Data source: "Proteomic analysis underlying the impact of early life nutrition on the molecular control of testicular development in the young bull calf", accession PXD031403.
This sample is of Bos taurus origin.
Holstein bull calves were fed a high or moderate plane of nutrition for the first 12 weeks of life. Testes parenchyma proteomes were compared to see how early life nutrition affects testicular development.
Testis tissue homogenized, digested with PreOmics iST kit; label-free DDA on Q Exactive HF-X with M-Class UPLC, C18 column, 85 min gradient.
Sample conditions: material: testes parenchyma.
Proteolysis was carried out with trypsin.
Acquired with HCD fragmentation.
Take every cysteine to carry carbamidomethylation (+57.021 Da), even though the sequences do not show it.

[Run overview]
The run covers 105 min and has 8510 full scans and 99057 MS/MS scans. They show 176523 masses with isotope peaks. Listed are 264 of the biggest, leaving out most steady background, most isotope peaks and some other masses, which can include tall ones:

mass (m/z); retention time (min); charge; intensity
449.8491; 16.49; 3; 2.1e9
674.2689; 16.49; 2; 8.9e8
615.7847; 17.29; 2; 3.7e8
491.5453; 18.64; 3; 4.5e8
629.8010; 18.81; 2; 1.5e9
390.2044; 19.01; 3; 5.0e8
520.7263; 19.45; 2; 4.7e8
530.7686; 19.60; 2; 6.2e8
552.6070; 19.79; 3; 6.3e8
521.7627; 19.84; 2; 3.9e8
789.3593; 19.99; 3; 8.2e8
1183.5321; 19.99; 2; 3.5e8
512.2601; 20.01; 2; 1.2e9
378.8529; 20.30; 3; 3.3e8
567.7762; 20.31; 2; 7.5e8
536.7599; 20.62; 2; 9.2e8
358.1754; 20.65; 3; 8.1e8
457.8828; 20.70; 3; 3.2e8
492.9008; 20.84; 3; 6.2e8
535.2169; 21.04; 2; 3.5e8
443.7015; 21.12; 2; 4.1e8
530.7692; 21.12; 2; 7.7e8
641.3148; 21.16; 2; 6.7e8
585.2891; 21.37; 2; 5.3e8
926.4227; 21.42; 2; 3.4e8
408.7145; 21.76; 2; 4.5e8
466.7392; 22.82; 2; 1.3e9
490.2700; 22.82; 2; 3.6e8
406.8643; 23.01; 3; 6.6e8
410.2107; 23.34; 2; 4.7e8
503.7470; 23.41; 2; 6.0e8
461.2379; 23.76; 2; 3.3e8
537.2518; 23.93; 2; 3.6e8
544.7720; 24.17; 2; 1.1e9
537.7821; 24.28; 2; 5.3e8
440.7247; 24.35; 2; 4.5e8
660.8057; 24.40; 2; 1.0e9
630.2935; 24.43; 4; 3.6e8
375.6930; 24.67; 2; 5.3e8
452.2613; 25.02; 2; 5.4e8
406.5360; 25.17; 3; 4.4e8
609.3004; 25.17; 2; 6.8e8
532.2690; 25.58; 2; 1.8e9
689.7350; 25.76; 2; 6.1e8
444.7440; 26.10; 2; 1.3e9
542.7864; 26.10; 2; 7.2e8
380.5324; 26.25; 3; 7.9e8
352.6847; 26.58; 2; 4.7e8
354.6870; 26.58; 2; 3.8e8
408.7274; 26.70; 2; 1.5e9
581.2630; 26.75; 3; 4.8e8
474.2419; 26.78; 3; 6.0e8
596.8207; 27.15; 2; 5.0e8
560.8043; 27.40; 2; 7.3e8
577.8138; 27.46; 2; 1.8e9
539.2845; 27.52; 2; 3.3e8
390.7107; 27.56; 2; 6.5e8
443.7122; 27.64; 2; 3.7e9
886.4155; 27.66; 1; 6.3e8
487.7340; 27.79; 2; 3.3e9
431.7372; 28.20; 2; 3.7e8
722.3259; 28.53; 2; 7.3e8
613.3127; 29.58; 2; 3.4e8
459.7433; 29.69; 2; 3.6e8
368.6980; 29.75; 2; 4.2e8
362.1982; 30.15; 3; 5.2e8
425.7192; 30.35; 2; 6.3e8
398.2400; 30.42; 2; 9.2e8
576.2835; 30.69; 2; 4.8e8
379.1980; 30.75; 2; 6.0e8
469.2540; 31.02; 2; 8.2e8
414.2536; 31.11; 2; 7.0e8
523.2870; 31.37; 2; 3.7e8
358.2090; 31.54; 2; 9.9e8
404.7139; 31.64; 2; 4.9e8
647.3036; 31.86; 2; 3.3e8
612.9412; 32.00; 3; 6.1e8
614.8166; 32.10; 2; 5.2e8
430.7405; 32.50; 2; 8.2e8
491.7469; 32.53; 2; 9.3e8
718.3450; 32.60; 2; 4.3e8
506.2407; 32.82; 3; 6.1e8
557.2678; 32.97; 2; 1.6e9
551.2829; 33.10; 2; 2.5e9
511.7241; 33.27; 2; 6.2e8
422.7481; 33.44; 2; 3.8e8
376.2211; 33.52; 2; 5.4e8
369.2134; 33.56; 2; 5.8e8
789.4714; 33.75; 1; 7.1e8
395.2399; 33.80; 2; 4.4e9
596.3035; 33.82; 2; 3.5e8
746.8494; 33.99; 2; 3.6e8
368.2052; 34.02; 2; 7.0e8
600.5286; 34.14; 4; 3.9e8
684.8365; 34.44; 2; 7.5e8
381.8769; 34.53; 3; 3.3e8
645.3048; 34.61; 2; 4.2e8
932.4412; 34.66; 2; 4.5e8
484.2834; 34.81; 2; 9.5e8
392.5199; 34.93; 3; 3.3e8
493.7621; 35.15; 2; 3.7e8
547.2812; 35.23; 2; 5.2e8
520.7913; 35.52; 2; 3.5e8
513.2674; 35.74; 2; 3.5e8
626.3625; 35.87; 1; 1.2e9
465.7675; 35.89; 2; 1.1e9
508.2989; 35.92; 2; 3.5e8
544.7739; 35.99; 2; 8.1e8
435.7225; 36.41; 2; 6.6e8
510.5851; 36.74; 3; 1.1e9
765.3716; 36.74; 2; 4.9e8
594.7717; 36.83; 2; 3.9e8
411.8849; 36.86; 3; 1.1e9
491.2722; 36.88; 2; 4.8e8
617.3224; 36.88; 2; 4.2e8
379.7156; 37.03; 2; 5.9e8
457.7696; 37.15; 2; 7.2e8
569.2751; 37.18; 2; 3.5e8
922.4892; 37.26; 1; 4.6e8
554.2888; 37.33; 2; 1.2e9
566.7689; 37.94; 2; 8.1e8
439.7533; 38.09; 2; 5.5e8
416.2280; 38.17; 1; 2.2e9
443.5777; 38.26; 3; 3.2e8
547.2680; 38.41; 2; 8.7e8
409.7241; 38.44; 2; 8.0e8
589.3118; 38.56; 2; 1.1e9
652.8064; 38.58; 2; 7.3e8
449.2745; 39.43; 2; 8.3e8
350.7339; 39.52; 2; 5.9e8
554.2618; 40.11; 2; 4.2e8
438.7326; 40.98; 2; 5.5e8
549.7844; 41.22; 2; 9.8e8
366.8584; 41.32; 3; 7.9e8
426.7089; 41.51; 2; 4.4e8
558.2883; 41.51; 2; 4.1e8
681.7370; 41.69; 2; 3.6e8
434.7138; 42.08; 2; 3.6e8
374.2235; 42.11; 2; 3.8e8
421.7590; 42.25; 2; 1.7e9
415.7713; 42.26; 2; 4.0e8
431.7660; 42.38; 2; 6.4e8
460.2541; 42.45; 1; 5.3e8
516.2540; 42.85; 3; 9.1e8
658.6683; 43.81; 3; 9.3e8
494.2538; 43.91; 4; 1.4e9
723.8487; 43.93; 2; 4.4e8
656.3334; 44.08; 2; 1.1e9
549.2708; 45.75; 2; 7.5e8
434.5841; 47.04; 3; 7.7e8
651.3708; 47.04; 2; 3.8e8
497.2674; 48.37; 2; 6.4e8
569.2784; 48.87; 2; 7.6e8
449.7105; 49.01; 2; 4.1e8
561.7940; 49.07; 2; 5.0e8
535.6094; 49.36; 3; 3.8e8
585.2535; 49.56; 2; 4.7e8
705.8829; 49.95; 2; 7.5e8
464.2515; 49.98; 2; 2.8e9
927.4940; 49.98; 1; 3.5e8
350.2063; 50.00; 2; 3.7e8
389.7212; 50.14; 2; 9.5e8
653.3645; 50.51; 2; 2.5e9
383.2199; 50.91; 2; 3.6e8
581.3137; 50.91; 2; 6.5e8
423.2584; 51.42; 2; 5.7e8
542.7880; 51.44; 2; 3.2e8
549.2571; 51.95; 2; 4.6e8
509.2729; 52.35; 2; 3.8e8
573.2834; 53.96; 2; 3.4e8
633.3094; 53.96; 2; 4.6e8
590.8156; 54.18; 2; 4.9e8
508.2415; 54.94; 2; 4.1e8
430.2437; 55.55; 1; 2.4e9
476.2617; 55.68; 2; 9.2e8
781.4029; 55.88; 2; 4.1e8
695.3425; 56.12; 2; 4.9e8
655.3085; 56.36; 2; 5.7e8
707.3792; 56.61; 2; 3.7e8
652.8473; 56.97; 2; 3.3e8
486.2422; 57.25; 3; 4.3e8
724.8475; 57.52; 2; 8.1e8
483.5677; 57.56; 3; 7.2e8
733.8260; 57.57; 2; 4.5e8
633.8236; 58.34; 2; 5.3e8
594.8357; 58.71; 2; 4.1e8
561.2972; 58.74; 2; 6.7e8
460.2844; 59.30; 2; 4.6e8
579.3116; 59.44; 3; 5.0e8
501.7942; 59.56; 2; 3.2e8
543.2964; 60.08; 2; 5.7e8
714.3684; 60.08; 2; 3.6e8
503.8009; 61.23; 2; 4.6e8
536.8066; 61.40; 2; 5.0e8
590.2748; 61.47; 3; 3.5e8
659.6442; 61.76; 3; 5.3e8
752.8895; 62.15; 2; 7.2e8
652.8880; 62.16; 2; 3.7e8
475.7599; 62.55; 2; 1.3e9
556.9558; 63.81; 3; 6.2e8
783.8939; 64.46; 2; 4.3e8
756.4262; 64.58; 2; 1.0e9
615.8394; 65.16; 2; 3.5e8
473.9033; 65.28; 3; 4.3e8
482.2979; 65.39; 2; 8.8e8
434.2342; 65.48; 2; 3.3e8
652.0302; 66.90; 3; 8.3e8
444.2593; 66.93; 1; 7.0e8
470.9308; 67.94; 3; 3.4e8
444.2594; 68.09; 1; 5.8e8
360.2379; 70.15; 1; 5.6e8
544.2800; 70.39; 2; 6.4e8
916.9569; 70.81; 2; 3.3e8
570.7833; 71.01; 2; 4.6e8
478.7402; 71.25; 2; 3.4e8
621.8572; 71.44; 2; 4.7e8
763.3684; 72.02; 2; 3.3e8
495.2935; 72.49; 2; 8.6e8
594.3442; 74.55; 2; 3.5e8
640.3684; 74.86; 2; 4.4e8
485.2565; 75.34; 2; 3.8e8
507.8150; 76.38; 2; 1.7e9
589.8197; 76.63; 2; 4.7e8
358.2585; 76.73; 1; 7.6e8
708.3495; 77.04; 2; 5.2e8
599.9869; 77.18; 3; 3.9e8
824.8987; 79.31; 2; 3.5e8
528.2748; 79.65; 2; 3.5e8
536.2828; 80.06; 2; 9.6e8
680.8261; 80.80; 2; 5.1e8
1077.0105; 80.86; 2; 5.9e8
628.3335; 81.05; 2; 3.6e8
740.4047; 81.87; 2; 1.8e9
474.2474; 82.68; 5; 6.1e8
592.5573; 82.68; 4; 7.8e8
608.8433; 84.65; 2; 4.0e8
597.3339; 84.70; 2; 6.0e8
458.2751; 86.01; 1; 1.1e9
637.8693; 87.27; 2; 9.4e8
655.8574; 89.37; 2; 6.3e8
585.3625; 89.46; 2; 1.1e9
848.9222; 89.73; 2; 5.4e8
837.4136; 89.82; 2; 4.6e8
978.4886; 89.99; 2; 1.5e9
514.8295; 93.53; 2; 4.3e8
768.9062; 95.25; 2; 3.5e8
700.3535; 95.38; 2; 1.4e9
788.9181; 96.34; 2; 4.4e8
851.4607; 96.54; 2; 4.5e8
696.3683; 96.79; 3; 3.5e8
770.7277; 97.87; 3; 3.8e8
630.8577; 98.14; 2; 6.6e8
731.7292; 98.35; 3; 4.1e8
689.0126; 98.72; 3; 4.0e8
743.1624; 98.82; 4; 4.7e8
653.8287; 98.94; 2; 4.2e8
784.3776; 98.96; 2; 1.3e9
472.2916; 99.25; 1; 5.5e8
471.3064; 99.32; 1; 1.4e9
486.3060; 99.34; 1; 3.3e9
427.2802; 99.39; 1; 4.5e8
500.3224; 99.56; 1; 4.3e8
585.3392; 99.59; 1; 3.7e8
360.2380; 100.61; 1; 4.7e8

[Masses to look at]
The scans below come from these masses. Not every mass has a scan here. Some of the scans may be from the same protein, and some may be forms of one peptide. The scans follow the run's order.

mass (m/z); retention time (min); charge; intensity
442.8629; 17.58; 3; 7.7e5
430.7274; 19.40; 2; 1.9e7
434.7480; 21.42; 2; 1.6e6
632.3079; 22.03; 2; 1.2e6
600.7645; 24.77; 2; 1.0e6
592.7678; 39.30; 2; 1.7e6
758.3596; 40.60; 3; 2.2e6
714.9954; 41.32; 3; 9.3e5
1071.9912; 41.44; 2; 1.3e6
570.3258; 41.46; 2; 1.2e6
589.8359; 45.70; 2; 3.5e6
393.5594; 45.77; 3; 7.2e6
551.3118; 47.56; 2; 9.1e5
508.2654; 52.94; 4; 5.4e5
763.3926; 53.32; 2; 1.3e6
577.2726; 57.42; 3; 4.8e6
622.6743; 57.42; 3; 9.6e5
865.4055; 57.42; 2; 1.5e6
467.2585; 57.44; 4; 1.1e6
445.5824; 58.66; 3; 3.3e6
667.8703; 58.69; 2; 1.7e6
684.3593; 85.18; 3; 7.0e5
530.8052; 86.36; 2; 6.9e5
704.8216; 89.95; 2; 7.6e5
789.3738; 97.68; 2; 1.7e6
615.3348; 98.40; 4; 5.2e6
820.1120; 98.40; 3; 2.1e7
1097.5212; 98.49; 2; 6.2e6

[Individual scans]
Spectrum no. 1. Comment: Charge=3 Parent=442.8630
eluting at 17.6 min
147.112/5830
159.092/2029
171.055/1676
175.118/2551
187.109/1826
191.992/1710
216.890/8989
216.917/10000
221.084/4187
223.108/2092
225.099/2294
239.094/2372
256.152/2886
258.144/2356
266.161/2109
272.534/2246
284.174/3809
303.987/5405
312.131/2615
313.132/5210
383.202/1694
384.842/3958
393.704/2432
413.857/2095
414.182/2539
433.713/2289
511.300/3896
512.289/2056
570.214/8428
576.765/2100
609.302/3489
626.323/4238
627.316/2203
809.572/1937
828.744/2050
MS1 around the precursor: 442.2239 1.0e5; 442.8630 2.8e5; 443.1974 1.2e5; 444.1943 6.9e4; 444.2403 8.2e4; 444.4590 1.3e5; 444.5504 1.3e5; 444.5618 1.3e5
Assignment: SSHEEMDNLHK (confident)
Annotated peaks: 147.11 -> y1, 256.15 -> y4++, 266.16 -> y2-H2O, 284.17 -> y2, 312.13 -> b3, 384.84 -> y9+++, 511.30 -> y4, 570.21 -> b5, 576.77 -> y9++, 609.30 -> y5-NH3, 626.32 -> y5

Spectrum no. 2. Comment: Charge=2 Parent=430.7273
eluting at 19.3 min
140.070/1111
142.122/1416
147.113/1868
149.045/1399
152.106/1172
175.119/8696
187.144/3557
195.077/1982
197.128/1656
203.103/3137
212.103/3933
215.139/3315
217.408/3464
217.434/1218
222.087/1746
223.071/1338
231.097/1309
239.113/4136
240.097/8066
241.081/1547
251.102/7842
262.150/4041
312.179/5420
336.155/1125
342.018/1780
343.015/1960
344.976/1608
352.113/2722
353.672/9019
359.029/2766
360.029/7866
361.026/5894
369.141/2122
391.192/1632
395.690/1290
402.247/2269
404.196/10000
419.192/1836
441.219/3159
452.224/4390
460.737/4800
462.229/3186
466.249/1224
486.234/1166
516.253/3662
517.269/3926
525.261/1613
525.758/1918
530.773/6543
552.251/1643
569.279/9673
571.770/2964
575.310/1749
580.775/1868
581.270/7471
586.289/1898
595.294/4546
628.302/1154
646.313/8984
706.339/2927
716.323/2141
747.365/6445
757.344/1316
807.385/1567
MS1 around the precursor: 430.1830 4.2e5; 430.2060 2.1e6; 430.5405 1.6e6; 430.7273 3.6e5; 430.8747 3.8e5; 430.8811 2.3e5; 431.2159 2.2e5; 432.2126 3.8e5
Assignment: LTEDVQR (confident)
Annotated peaks: 175.12 -> y1, 187.14 -> a2, 197.13 -> b2-H2O, 215.14 -> b2, 402.25 -> y3, 517.27 -> y4, 628.30 -> y5-H2O, 646.31 -> y5, 747.37 -> y6
Likely also present: TEERAELAESR/3 at m/z 430.88, with 231.10 -> b2, 262.15 -> y2, 391.19 -> y3, 462.23 -> y4, 575.31 -> y5, 716.32 -> b6

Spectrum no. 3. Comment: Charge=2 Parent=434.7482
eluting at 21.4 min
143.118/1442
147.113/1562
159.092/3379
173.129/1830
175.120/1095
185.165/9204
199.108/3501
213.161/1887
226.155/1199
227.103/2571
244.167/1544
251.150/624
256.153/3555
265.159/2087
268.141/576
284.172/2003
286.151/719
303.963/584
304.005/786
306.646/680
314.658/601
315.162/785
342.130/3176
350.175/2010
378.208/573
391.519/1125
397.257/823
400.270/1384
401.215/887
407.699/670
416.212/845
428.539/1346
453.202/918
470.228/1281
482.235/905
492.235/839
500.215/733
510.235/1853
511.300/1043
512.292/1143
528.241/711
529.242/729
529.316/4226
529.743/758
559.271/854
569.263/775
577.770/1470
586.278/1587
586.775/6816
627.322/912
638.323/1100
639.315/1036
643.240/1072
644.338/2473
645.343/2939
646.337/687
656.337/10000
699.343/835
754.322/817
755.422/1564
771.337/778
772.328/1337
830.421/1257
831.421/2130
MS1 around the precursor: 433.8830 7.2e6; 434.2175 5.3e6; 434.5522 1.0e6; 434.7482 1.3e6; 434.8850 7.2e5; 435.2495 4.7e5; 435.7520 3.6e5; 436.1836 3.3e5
Assignment: LVGSDLHK (confident)
Annotated peaks: 147.11 -> y1, 185.17 -> a2, 213.16 -> b2, 284.17 -> y2, 378.21 -> y7++, 397.26 -> y3, 512.29 -> y4, 638.32 -> y6-H2O, 639.32 -> y6-NH3, 656.34 -> y6
Likely also present: KPEDWDERPK/3 at m/z 433.88, with 226.16 -> b2, 244.17 -> y2, 400.27 -> y3, 470.23 -> b4, 644.34 -> y5, 771.34 -> b6, 830.42 -> y6

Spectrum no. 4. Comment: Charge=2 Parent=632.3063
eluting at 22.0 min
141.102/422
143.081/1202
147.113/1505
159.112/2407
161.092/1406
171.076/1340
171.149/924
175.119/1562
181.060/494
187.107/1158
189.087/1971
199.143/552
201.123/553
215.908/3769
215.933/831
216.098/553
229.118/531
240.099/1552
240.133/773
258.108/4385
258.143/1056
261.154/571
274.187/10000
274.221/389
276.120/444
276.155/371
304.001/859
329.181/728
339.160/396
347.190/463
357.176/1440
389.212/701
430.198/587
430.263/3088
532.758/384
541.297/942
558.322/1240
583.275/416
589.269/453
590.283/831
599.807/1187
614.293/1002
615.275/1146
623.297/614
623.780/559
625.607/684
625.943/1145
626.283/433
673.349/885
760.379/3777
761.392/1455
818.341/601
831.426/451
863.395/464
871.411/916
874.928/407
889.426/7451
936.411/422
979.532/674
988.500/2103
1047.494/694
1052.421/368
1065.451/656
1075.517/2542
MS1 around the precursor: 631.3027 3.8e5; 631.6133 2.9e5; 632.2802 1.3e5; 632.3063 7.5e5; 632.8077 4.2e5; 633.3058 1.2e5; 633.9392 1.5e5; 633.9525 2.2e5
Assignment: STSVESDQPSVK (confident)
Annotated peaks: 147.11 -> y1, 159.11 -> internal-SV-CO, 161.09 -> a2, 171.08 -> b2-H2O, 187.11 -> internal-SV, 189.09 -> b2, 201.12 -> internal-VE-CO, 229.12 -> internal-VE, 258.11 -> b3-H2O, 276.12 -> b3, 357.18 -> b4-H2O, 430.26 -> y4, 541.30 -> y5-NH3, 558.32 -> y5, 623.30 -> p-H2O++, 673.35 -> y6, 760.38 -> y7, 871.41 -> y8-H2O, 889.43 -> y8, 988.50 -> y9, 1075.52 -> y10

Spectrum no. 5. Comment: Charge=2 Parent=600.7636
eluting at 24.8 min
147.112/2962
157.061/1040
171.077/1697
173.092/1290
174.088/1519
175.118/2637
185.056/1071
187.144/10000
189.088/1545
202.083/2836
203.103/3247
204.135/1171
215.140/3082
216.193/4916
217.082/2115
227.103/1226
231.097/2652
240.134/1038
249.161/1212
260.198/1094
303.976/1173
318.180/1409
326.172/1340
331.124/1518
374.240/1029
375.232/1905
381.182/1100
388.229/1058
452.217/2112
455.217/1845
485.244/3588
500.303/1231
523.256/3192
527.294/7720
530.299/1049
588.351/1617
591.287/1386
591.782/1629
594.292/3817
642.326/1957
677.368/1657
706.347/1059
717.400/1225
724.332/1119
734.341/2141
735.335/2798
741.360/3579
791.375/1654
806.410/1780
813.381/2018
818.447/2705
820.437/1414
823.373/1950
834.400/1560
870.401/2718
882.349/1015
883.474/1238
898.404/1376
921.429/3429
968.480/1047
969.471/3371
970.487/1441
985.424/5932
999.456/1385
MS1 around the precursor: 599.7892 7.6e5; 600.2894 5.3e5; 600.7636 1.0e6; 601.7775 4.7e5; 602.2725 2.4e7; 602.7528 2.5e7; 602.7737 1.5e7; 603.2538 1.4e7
Assignment: NSEEFAAAM[Oxidation]SK (confident)
Annotated peaks: 147.11 -> y1, 174.09 -> a2, 185.06 -> b2-NH3, 202.08 -> b2, 331.12 -> b3, 381.18 -> y3, 452.22 -> y4, 523.26 -> y5, 594.29 -> y6, 724.33 -> y7-NH3, 741.36 -> y7, 806.41 -> y8-CH4SO, 870.40 -> y8, 999.46 -> y9

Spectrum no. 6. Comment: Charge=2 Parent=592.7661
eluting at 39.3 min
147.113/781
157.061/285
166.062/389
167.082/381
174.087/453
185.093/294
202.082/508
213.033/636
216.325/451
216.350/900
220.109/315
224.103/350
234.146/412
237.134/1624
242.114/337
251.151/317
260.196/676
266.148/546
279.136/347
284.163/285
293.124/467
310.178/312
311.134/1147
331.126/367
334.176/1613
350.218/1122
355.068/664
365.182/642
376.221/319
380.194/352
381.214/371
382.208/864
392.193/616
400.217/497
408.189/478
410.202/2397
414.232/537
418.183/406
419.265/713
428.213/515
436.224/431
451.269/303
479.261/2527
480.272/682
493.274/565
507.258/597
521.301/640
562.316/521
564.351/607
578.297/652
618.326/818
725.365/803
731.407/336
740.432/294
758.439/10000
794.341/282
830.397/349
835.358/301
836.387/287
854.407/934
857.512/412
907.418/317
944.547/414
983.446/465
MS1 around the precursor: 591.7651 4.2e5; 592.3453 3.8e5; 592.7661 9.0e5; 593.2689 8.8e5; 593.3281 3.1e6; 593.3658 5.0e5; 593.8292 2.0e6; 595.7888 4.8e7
Relative to scan 5, this peptide measures about 15.99 Da lighter. Shared peaks include that scan's b2, b3 and y1. Moved by the same mass: scan 5's y3 to 365.18, y4 to 436.22, y5 to 507.26, y6 to 578.30, y7 to 725.37.
Assignment: NSEEFAAAMSK (confident)
Annotated peaks: 147.11 -> y1, 174.09 -> a2, 202.08 -> b2, 234.15 -> y2, 331.13 -> b3, 365.18 -> y3, 436.22 -> y4, 507.26 -> y5, 578.30 -> y6, 725.37 -> y7, 836.39 -> y8-H2O, 854.41 -> y8, 983.45 -> y9
Likely also present: SGPSVPVSVQTK/2 at m/z 593.33, with 242.11 -> b3, 376.22 -> y3, 428.21 -> b5, 562.32 -> y5, 758.44 -> y7, 857.51 -> y8

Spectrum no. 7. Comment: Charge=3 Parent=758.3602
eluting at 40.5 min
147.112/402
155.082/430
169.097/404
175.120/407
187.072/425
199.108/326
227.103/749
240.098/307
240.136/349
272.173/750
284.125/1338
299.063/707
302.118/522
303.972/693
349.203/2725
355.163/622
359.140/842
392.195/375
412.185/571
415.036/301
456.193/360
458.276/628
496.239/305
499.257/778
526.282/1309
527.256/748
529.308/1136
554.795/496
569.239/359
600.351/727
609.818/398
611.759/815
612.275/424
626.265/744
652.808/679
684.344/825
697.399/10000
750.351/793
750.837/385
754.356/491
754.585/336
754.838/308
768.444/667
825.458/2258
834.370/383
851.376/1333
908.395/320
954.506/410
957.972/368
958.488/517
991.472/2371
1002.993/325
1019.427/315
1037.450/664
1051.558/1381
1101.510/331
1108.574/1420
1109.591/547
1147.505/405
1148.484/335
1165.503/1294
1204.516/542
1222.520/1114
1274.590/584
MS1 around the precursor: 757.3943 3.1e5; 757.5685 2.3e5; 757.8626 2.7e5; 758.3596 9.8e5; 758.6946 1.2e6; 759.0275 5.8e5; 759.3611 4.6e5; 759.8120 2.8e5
Assignment: GPM[Oxidation]GPP[Oxidation]GPQGEQGPEGAPAASVPR (likely); alternatively GP[Oxidation]MGPP[Oxidation]GPQGEQGPEGAPAASVPR (unlikely)
Positional isomers that this scan does not fully resolve.
Annotated peaks under the best match: 155.08 -> b2, 169.10 -> internal-AP, 175.12 -> y1, 187.07 -> internal-GE, 199.11 -> internal-PE-CO, 227.10 -> internal-PE, 240.14 -> internal-APA, 272.17 -> y2, 284.13 -> internal-GPE, 302.12 -> b3, 349.20 -> y7++, 355.16 -> internal-PEGA, 359.14 -> b4, 392.20 -> b5-CH4SO, 412.19 -> internal-PQGE, 456.19 -> b5, 458.28 -> y4, 526.28 -> y11++, 529.31 -> y5, 554.80 -> y12++, 569.24 -> b6, 600.35 -> y6, 609.82 -> y13-H2O++, 626.27 -> b7, 697.40 -> y7, 768.44 -> y8, 825.46 -> y9, 851.38 -> b9, 908.40 -> b10, 954.51 -> y10, 957.97 -> y20++, 1019.43 -> b11-H2O, 1037.45 -> b11, 1051.56 -> y11, 1108.57 -> y12, 1147.51 -> b12-H2O, 1148.48 -> b12-NH3, 1165.50 -> b12, 1204.52 -> b13-H2O, 1222.52 -> b13

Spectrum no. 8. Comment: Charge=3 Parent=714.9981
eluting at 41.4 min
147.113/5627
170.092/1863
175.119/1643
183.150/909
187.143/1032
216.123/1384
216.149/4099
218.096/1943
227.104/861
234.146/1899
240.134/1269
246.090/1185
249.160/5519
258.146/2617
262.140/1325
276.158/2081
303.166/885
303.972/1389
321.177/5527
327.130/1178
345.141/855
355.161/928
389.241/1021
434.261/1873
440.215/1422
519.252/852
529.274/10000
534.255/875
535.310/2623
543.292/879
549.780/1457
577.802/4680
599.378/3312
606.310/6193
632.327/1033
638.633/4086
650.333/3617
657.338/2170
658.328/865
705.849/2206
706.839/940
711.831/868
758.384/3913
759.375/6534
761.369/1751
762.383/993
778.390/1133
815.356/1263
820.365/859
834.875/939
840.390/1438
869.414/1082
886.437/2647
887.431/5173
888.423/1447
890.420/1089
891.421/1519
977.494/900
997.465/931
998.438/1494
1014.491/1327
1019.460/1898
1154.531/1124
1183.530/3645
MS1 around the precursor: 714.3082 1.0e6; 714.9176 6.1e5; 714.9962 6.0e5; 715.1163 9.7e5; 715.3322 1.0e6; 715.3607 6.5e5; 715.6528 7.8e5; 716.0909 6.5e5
Assignment: ADGTLGPEQEMQQTQPQER (confident)
Annotated peaks: 175.12 -> y1, 327.13 -> b4-H2O, 345.14 -> b4, 355.16 -> internal-PEQ, 440.22 -> b5-H2O, 529.27 -> y4, 657.34 -> y5, 758.38 -> y6, 834.88 -> y14-NH3++, 869.41 -> b9, 886.44 -> y7, 891.42 -> y15-NH3++, 997.47 -> y8-NH3, 998.44 -> b10, 1014.49 -> y8

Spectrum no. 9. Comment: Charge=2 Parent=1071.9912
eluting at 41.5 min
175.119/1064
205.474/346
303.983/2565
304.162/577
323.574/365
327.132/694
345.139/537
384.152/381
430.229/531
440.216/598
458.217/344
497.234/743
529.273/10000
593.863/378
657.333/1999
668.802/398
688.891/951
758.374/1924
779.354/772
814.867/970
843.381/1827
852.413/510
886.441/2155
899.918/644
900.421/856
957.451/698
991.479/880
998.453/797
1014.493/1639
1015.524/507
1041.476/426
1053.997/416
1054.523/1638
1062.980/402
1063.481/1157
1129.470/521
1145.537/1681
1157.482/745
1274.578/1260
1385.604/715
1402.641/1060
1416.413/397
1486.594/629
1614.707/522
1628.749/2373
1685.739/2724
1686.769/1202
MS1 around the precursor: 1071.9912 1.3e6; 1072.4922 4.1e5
The same neutral mass as scan 8, in a different charge state and at about the same time. Recurring here: that scan's b4, b10, y1, y4, y5, y6, y7 and y8.
Assignment: ADGTLGPEQEMQQTQPQER (confident)
Annotated peaks: 175.12 -> y1, 304.16 -> y2, 327.13 -> b4-H2O, 345.14 -> b4, 430.23 -> a5, 440.22 -> b5-H2O, 458.22 -> b5, 497.23 -> b6-H2O, 529.27 -> y4, 657.33 -> y5, 758.37 -> y6, 814.87 -> y13++, 843.38 -> y14++, 886.44 -> y7, 899.92 -> y15++, 900.42 -> y15++ isotope, 998.45 -> b10, 1014.49 -> y8, 1062.98 -> p-H2O++, 1063.48 -> p-NH3++, 1129.47 -> b11, 1145.54 -> y9, 1274.58 -> y10, 1385.60 -> b13, 1402.64 -> y11, 1614.71 -> b15, 1628.75 -> y13, 1685.74 -> y14

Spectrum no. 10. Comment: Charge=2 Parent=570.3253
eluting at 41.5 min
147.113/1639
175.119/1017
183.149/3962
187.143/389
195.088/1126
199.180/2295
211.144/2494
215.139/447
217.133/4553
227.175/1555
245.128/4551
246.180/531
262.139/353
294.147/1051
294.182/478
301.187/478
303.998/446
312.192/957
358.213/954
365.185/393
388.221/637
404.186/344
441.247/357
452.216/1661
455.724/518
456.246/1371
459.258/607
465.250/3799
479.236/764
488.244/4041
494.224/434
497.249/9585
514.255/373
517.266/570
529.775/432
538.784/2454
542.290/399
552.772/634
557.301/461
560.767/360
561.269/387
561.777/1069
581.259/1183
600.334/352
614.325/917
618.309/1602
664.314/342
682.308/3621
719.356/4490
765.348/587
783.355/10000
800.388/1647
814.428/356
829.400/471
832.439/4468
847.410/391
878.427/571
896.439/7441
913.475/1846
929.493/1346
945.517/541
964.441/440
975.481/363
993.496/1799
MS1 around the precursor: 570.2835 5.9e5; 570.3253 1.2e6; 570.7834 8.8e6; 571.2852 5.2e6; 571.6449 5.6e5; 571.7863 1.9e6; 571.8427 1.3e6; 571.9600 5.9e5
Assignment: ILLGEGPANQK (confident)
Annotated peaks: 147.11 -> y1, 199.18 -> a2, 227.18 -> b2, 557.30 -> y5, 614.33 -> y6, 783.36 -> y8-NH3, 800.39 -> y8, 896.44 -> y9-NH3, 913.48 -> y9

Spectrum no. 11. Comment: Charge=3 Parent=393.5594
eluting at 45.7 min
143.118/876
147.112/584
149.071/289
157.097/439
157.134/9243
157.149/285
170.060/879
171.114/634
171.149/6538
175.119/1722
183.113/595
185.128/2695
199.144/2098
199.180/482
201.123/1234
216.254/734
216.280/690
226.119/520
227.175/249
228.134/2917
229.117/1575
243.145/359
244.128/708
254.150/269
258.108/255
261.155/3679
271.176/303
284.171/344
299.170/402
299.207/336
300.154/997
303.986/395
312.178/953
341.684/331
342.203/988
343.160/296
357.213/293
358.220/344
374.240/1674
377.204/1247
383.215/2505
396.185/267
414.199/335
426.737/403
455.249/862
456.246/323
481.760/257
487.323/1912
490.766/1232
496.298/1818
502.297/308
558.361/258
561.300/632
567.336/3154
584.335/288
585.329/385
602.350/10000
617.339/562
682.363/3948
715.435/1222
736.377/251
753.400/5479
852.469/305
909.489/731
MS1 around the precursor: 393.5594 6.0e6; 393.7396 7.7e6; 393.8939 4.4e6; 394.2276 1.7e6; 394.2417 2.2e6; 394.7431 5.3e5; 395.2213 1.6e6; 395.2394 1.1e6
Assignment: VVASRQYTVR (probable)
Annotated peaks: 171.15 -> a2, 175.12 -> y1, 199.14 -> b2, 357.21 -> b4, 455.25 -> y7++, 481.76 -> y8-H2O++, 490.77 -> y8++, 909.49 -> y7

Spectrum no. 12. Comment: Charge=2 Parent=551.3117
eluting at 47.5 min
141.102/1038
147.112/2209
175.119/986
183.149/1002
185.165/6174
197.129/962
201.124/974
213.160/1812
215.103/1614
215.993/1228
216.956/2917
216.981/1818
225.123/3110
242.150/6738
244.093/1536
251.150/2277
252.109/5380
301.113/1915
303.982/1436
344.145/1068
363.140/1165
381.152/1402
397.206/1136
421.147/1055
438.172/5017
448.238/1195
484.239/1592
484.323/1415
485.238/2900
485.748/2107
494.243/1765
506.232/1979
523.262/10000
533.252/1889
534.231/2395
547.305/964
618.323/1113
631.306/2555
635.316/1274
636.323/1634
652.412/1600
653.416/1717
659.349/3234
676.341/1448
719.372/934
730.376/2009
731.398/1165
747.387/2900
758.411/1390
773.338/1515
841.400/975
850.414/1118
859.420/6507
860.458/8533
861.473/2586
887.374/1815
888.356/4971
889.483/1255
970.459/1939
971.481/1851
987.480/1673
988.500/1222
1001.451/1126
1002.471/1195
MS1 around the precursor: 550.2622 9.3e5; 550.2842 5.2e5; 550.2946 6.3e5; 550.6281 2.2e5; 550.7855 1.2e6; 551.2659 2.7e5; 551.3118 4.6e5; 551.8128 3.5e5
Assignment: IQLAEVTAEK (confident)
Annotated peaks: 147.11 -> y1, 225.12 -> b2-NH3, 242.15 -> b2, 448.24 -> y4, 547.31 -> y5, 676.34 -> y6, 747.39 -> y7, 860.46 -> y8

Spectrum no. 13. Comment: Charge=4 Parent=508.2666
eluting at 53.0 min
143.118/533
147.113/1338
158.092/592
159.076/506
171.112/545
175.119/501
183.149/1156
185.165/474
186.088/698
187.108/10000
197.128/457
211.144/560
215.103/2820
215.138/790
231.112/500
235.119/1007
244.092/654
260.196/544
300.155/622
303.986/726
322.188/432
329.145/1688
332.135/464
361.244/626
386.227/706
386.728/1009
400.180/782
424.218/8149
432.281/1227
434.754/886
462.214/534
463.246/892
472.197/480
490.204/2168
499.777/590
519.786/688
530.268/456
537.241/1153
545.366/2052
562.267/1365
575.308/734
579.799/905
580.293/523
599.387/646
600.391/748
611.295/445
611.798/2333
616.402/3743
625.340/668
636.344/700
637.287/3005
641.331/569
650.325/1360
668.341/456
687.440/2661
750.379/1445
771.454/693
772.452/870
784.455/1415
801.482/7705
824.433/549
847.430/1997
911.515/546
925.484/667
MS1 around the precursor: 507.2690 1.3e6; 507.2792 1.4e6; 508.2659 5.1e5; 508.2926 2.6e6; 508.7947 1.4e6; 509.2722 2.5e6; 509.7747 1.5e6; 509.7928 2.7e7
Assignment: AEHAQIVDQLTAQHEALR (probable)
Annotated peaks: 158.09 -> y1-NH3, 175.12 -> y1, 463.25 -> y8++, 519.79 -> y9++, 537.24 -> b5, 575.31 -> y10-NH3++, 625.34 -> y5, 641.33 -> y11++, 650.33 -> b6, 824.43 -> y7, 925.48 -> y8

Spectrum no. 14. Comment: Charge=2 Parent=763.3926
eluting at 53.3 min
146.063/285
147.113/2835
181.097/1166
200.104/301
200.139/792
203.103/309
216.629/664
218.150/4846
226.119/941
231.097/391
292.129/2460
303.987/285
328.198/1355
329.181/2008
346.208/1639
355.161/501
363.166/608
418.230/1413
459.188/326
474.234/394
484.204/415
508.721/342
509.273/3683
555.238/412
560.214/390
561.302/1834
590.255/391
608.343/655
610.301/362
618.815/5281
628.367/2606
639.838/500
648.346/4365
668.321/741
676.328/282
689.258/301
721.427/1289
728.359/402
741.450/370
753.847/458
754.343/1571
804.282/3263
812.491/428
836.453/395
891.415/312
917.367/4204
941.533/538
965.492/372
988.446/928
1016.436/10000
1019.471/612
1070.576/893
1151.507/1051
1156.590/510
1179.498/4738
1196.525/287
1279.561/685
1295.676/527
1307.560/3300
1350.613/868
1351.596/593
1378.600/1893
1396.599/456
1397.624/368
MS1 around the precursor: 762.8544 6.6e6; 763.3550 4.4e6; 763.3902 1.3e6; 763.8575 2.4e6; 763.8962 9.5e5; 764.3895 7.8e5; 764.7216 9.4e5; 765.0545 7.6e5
Assignment: TEPQEEAIPLPSSK (confident)
Annotated peaks: 147.11 -> y1, 203.10 -> a2, 231.10 -> b2, 418.23 -> y4, 628.37 -> y6, 639.84 -> y12-NH3++, 648.35 -> y12++, 741.45 -> y7, 812.49 -> y8, 941.53 -> y9, 1070.58 -> y10, 1295.68 -> y12

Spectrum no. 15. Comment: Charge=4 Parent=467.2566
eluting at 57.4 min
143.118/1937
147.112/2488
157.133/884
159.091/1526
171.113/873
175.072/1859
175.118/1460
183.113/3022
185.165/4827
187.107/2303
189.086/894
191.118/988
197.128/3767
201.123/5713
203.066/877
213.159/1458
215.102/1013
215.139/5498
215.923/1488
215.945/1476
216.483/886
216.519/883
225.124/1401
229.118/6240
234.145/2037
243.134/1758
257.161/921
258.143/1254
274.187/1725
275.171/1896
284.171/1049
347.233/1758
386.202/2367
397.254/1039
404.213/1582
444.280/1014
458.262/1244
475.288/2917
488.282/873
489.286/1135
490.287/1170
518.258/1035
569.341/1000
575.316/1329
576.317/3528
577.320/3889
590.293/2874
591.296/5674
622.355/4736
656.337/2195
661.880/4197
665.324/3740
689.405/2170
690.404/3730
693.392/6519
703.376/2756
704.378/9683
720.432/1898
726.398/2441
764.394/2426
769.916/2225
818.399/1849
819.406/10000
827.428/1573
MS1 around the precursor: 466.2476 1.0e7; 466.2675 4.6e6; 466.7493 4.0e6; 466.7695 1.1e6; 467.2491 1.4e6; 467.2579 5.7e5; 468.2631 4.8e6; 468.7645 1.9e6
Against scan 3, the neutral mass is about 997.52 Da heavier. The peaks in common include scan 3's y1, y2, y3 and y6.
Assignment: VLDSEGQLRLVGSDLHK (confident)
Annotated peaks: 147.11 -> y1, 185.17 -> a2, 213.16 -> b2, 284.17 -> y2, 397.25 -> y3, 569.34 -> y10++, 656.34 -> y6, 661.88 -> y12++, 726.40 -> y13++, 769.92 -> y14++, 827.43 -> y15++

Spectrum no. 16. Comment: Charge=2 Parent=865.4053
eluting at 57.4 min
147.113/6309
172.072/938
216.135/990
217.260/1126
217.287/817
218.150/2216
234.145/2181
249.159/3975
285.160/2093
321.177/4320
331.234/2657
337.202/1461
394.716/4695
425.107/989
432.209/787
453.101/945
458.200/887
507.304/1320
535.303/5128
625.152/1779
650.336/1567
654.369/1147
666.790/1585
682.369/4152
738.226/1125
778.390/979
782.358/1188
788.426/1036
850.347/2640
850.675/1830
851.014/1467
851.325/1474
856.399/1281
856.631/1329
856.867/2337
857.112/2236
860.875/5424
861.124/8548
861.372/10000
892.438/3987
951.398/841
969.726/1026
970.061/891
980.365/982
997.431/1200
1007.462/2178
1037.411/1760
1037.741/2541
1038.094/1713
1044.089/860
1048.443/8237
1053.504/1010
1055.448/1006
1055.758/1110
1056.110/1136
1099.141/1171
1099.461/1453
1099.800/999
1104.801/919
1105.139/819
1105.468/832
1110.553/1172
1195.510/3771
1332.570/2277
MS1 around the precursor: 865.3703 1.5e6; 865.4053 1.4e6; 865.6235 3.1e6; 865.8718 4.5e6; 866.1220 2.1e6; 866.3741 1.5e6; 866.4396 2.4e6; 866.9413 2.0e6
Assignment: GNLLHFPSTQDDEEK (confident)
Annotated peaks: 147.11 -> y1, 172.07 -> b2, 507.30 -> a5, 535.30 -> b5, 654.37 -> a6, 666.79 -> y11++, 682.37 -> b6, 856.40 -> p-H2O++, 951.40 -> y8, 1048.44 -> y9, 1195.51 -> y10, 1332.57 -> y11

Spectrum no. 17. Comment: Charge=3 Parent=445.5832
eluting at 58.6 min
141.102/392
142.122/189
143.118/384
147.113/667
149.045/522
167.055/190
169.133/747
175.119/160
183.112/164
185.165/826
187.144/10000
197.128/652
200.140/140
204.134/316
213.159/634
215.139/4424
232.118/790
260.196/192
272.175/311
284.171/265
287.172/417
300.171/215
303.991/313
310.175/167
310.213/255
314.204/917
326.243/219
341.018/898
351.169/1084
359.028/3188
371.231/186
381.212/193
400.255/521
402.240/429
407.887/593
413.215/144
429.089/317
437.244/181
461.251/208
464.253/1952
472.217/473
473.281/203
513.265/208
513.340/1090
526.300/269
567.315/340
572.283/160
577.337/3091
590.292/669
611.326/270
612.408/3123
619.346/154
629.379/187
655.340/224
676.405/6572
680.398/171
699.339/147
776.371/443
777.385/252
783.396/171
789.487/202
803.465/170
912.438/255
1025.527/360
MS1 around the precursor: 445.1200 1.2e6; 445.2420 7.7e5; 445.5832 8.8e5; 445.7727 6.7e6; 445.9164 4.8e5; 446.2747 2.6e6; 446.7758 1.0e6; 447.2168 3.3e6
Assignment: LPVLEQELEHK (probable)
Annotated peaks: 147.11 -> y1, 284.17 -> y2, 310.21 -> b3, 407.89 -> y10+++, 413.22 -> y3, 513.27 -> y8++, 526.30 -> y4, 611.33 -> y10++, 655.34 -> y5, 680.40 -> b6, 783.40 -> y6, 912.44 -> y7, 1025.53 -> y8
Likely also present: TLVLLM[Oxidation]GK/2 at m/z 445.77, with 204.13 -> y2, 215.14 -> b2, 351.17 -> y3, 464.25 -> y4, 577.34 -> y5, 676.41 -> y6, 789.49 -> y7

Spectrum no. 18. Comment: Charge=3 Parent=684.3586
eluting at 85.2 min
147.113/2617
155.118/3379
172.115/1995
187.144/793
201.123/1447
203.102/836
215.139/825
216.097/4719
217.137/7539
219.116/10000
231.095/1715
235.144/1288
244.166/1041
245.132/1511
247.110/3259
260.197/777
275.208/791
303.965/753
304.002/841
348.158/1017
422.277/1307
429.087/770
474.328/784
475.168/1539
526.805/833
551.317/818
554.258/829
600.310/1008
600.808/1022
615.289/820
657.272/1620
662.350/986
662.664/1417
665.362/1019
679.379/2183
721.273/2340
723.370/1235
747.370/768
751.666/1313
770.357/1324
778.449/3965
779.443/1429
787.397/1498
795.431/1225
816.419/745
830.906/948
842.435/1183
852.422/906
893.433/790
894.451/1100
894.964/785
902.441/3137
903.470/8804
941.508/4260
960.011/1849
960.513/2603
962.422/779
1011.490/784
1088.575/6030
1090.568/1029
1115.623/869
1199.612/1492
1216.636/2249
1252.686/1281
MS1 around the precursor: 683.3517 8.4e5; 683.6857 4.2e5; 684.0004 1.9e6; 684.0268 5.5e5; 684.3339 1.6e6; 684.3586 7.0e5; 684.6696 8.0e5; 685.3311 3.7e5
Assignment: MLSESLHHGLDDIQTLIK selected as M+1 (confident)
Annotated peaks: 147.11 -> y1, 187.14 -> y3++, 217.14 -> a2, 245.13 -> b2, 260.20 -> y2, 474.33 -> y4, 795.43 -> y14++, 894.96 -> y16-NH3++, 903.47 -> y16++, 960.01 -> y17++, 960.51 -> y17++ isotope, 1115.62 -> y10, 1252.69 -> y11

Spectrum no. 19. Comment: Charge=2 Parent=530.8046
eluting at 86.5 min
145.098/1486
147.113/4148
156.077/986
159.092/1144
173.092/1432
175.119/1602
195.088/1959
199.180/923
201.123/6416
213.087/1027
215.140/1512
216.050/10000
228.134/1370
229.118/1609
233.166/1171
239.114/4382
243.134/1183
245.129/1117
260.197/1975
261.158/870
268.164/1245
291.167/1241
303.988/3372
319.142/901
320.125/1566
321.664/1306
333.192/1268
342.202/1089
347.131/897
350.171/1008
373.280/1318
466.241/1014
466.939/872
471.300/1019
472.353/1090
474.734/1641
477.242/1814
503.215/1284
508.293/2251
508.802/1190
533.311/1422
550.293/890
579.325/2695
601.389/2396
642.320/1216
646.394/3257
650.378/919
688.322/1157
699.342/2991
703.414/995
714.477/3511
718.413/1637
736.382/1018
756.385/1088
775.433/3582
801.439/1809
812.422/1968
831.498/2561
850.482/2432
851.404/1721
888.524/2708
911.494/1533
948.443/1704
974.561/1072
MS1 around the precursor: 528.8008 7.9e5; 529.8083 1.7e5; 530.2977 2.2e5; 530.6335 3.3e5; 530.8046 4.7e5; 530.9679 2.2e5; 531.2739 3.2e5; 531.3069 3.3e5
Assignment: ATLELSLWK (probable)
Annotated peaks: 145.10 -> a2, 147.11 -> y1, 159.09 -> Imm-W, 173.09 -> b2, 268.16 -> b3-H2O, 333.19 -> y2, 533.31 -> y4, 646.39 -> y5, 775.43 -> y6, 888.52 -> y7

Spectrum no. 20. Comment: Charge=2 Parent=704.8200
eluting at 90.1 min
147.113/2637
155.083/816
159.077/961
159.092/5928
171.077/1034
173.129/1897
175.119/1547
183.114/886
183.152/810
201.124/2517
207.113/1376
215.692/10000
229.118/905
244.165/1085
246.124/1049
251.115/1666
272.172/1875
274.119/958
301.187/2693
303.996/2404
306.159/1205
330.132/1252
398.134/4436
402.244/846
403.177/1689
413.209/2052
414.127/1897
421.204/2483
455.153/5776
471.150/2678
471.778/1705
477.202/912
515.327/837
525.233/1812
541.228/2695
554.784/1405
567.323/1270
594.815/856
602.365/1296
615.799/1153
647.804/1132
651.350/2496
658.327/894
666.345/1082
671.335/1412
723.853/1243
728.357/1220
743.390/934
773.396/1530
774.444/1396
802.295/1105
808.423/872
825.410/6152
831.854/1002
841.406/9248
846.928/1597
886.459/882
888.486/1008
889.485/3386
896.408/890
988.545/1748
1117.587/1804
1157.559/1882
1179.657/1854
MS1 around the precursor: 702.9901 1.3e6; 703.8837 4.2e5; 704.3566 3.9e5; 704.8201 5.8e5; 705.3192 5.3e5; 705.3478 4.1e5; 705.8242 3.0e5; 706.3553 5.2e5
Assignment: not identified

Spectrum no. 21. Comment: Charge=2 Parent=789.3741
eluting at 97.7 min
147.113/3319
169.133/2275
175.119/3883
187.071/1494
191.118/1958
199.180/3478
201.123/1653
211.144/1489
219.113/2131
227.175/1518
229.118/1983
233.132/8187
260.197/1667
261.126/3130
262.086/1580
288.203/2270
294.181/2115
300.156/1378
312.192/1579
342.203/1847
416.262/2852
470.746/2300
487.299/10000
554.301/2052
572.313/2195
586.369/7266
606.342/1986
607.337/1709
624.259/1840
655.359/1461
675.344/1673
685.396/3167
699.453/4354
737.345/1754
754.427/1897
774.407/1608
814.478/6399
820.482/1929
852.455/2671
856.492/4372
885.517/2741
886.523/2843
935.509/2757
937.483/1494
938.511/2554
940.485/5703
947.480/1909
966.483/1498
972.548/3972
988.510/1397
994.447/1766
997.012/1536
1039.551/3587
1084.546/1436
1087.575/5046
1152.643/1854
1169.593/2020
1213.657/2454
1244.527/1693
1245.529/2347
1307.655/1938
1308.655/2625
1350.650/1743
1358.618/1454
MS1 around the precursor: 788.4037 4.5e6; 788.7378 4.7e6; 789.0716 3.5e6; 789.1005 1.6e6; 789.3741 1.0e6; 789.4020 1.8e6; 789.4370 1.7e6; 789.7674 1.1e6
Assignment: M[Oxidation]NFSDFLTVMTQK (possible)
Annotated peaks: 147.11 -> y1, 262.09 -> b2, 1169.59 -> y10
Likely also present: M[Oxidation]LPTIIADNAGYDSADLVAQLR/3 at m/z 788.40, with 175.12 -> y1, 261.13 -> b2, 288.20 -> y2, 416.26 -> y3, 487.30 -> y4, 572.31 -> b5, 586.37 -> y5, 685.40 -> b6, 699.45 -> y6, 814.48 -> y7, 885.52 -> y8, 972.55 -> y9, 1087.58 -> y10, 1307.66 -> y12

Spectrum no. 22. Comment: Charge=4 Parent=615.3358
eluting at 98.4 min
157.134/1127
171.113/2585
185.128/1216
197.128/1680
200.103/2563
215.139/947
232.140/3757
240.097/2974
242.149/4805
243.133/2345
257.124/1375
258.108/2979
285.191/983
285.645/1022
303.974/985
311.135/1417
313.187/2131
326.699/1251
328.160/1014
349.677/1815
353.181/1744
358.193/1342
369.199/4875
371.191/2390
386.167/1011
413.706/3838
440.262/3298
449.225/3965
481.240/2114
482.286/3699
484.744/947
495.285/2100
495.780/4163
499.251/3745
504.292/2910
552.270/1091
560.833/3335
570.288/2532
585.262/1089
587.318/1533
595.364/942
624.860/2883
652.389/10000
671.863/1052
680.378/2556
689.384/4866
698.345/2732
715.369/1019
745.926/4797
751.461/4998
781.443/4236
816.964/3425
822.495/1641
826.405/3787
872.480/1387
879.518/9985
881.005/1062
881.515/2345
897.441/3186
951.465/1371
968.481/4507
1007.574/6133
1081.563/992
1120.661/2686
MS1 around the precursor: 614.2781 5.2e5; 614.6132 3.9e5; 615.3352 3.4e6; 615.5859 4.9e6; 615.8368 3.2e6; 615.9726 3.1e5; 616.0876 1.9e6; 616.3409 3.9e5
Assignment: LGAAGEAQQAALEQLQGAVGLLHGR (confident)
Annotated peaks: 157.13 -> internal-AL-CO, 171.11 -> b2, 185.13 -> internal-AL, 200.10 -> internal-AQ, 215.14 -> internal-LE-CO, 232.14 -> y2, 240.10 -> internal-EQ-H2O, 242.15 -> b3, 243.13 -> internal-LE, 257.12 -> internal-QQ, 258.11 -> internal-EQ, 285.19 -> a4, 313.19 -> b4, 326.70 -> y6++, 328.16 -> internal-AQQ, 353.18 -> internal-LEQ-H2O, 369.20 -> y3, 371.19 -> internal-LEQ, 386.17 -> internal-GEAQ, 440.26 -> y9++, 481.24 -> b6-H2O, 482.29 -> y4, 495.78 -> y10-NH3++, 499.25 -> b6, 504.29 -> y10++, 560.83 -> y11++, 570.29 -> b7, 595.36 -> y5, 624.86 -> y12++, 652.39 -> y6, 680.38 -> y13-H2O++, 689.38 -> y13++, 698.35 -> b8, 745.93 -> y14++, 751.46 -> y7, 781.44 -> y15++, 816.96 -> y16++, 822.50 -> y8, 826.41 -> b9, 872.48 -> y17-NH3++, 879.52 -> y9, 897.44 -> b10, 968.48 -> b11, 1007.57 -> y10, 1081.56 -> b12, 1120.66 -> y11

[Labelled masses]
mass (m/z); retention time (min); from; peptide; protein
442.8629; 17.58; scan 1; SSHEEMDNLHK; GCC2
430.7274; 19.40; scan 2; LTEDVQR; EMILIN1
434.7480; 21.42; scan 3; LVGSDLHK; EMILIN1
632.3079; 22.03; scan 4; STSVESDQPSVK; GCC2
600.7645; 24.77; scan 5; NSEEFAAAM[Oxidation]SK; APOB
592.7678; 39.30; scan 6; NSEEFAAAMSK; APOB
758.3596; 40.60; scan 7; GPM[Oxidation]GPP[Oxidation]GPQGEQGPEGAPAASVPR (site uncertain); EMILIN1
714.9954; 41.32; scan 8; ADGTLGPEQEMQQTQPQER; TP53BP1
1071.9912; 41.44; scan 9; ADGTLGPEQEMQQTQPQER; TP53BP1
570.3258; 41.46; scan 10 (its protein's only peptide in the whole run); ILLGEGPANQK; ZNHIT2 (rests on one peptide)
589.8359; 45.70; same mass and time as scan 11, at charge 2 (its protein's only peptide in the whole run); VVASRQYTVR; FNDC1 (rests on one peptide)
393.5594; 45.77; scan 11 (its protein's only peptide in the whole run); VVASRQYTVR; FNDC1 (rests on one peptide)
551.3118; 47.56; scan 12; IQLAEVTAEK; GCC2
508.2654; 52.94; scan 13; AEHAQIVDQLTAQHEALR; GCC2
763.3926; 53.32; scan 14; TEPQEEAIPLPSSK; POLR1G
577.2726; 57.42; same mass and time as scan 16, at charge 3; GNLLHFPSTQDDEEK; TP53BP1
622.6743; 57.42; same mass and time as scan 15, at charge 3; VLDSEGQLRLVGSDLHK; EMILIN1
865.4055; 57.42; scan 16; GNLLHFPSTQDDEEK; TP53BP1
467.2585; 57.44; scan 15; VLDSEGQLRLVGSDLHK; EMILIN1
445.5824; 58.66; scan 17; LPVLEQELEHK; TP53BP1
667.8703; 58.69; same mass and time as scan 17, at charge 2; LPVLEQELEHK; TP53BP1
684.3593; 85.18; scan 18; MLSESLHHGLDDIQTLIK selected as M+1; TRMT1L
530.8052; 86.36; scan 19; ATLELSLWK; APOB
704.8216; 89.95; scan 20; unassigned; -
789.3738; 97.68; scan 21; M[Oxidation]NFSDFLTVMTQK (only a guess); CETN2, if the peptide is right
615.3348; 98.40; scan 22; LGAAGEAQQAALEQLQGAVGLLHGR; EMILIN1
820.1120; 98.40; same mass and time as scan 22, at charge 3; LGAAGEAQQAALEQLQGAVGLLHGR; EMILIN1
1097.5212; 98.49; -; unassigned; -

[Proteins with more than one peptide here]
- Scans 1, 4, 12 and 13: 4 peptides of GRIP and coiled-coil domain containing 2 (GCC2, E1BB16). These scans cover residues 602-612, 936-947, 1265-1274 and 1423-1440 of its 1684 residues.
- Scans 2, 3, 7, 15 and 22: 5 peptides of EMILIN-1 (EMILIN1, E1BLS8). These scans cover residues 219-225, 514-555 and 857-880 of its 1026 residues.
- Scans 5, 6 and 19: 2 peptides of Apolipoprotein B (APOB, E1BNR0). These scans cover residues 115-125 and 3579-3587 of its 4567 residues.
- Scans 8, 9, 16 and 17: 3 peptides of TP53-binding protein 1 (TP53BP1, E1BDS6). These scans cover residues 725-735, 834-852 and 1054-1068 of its 1966 residues.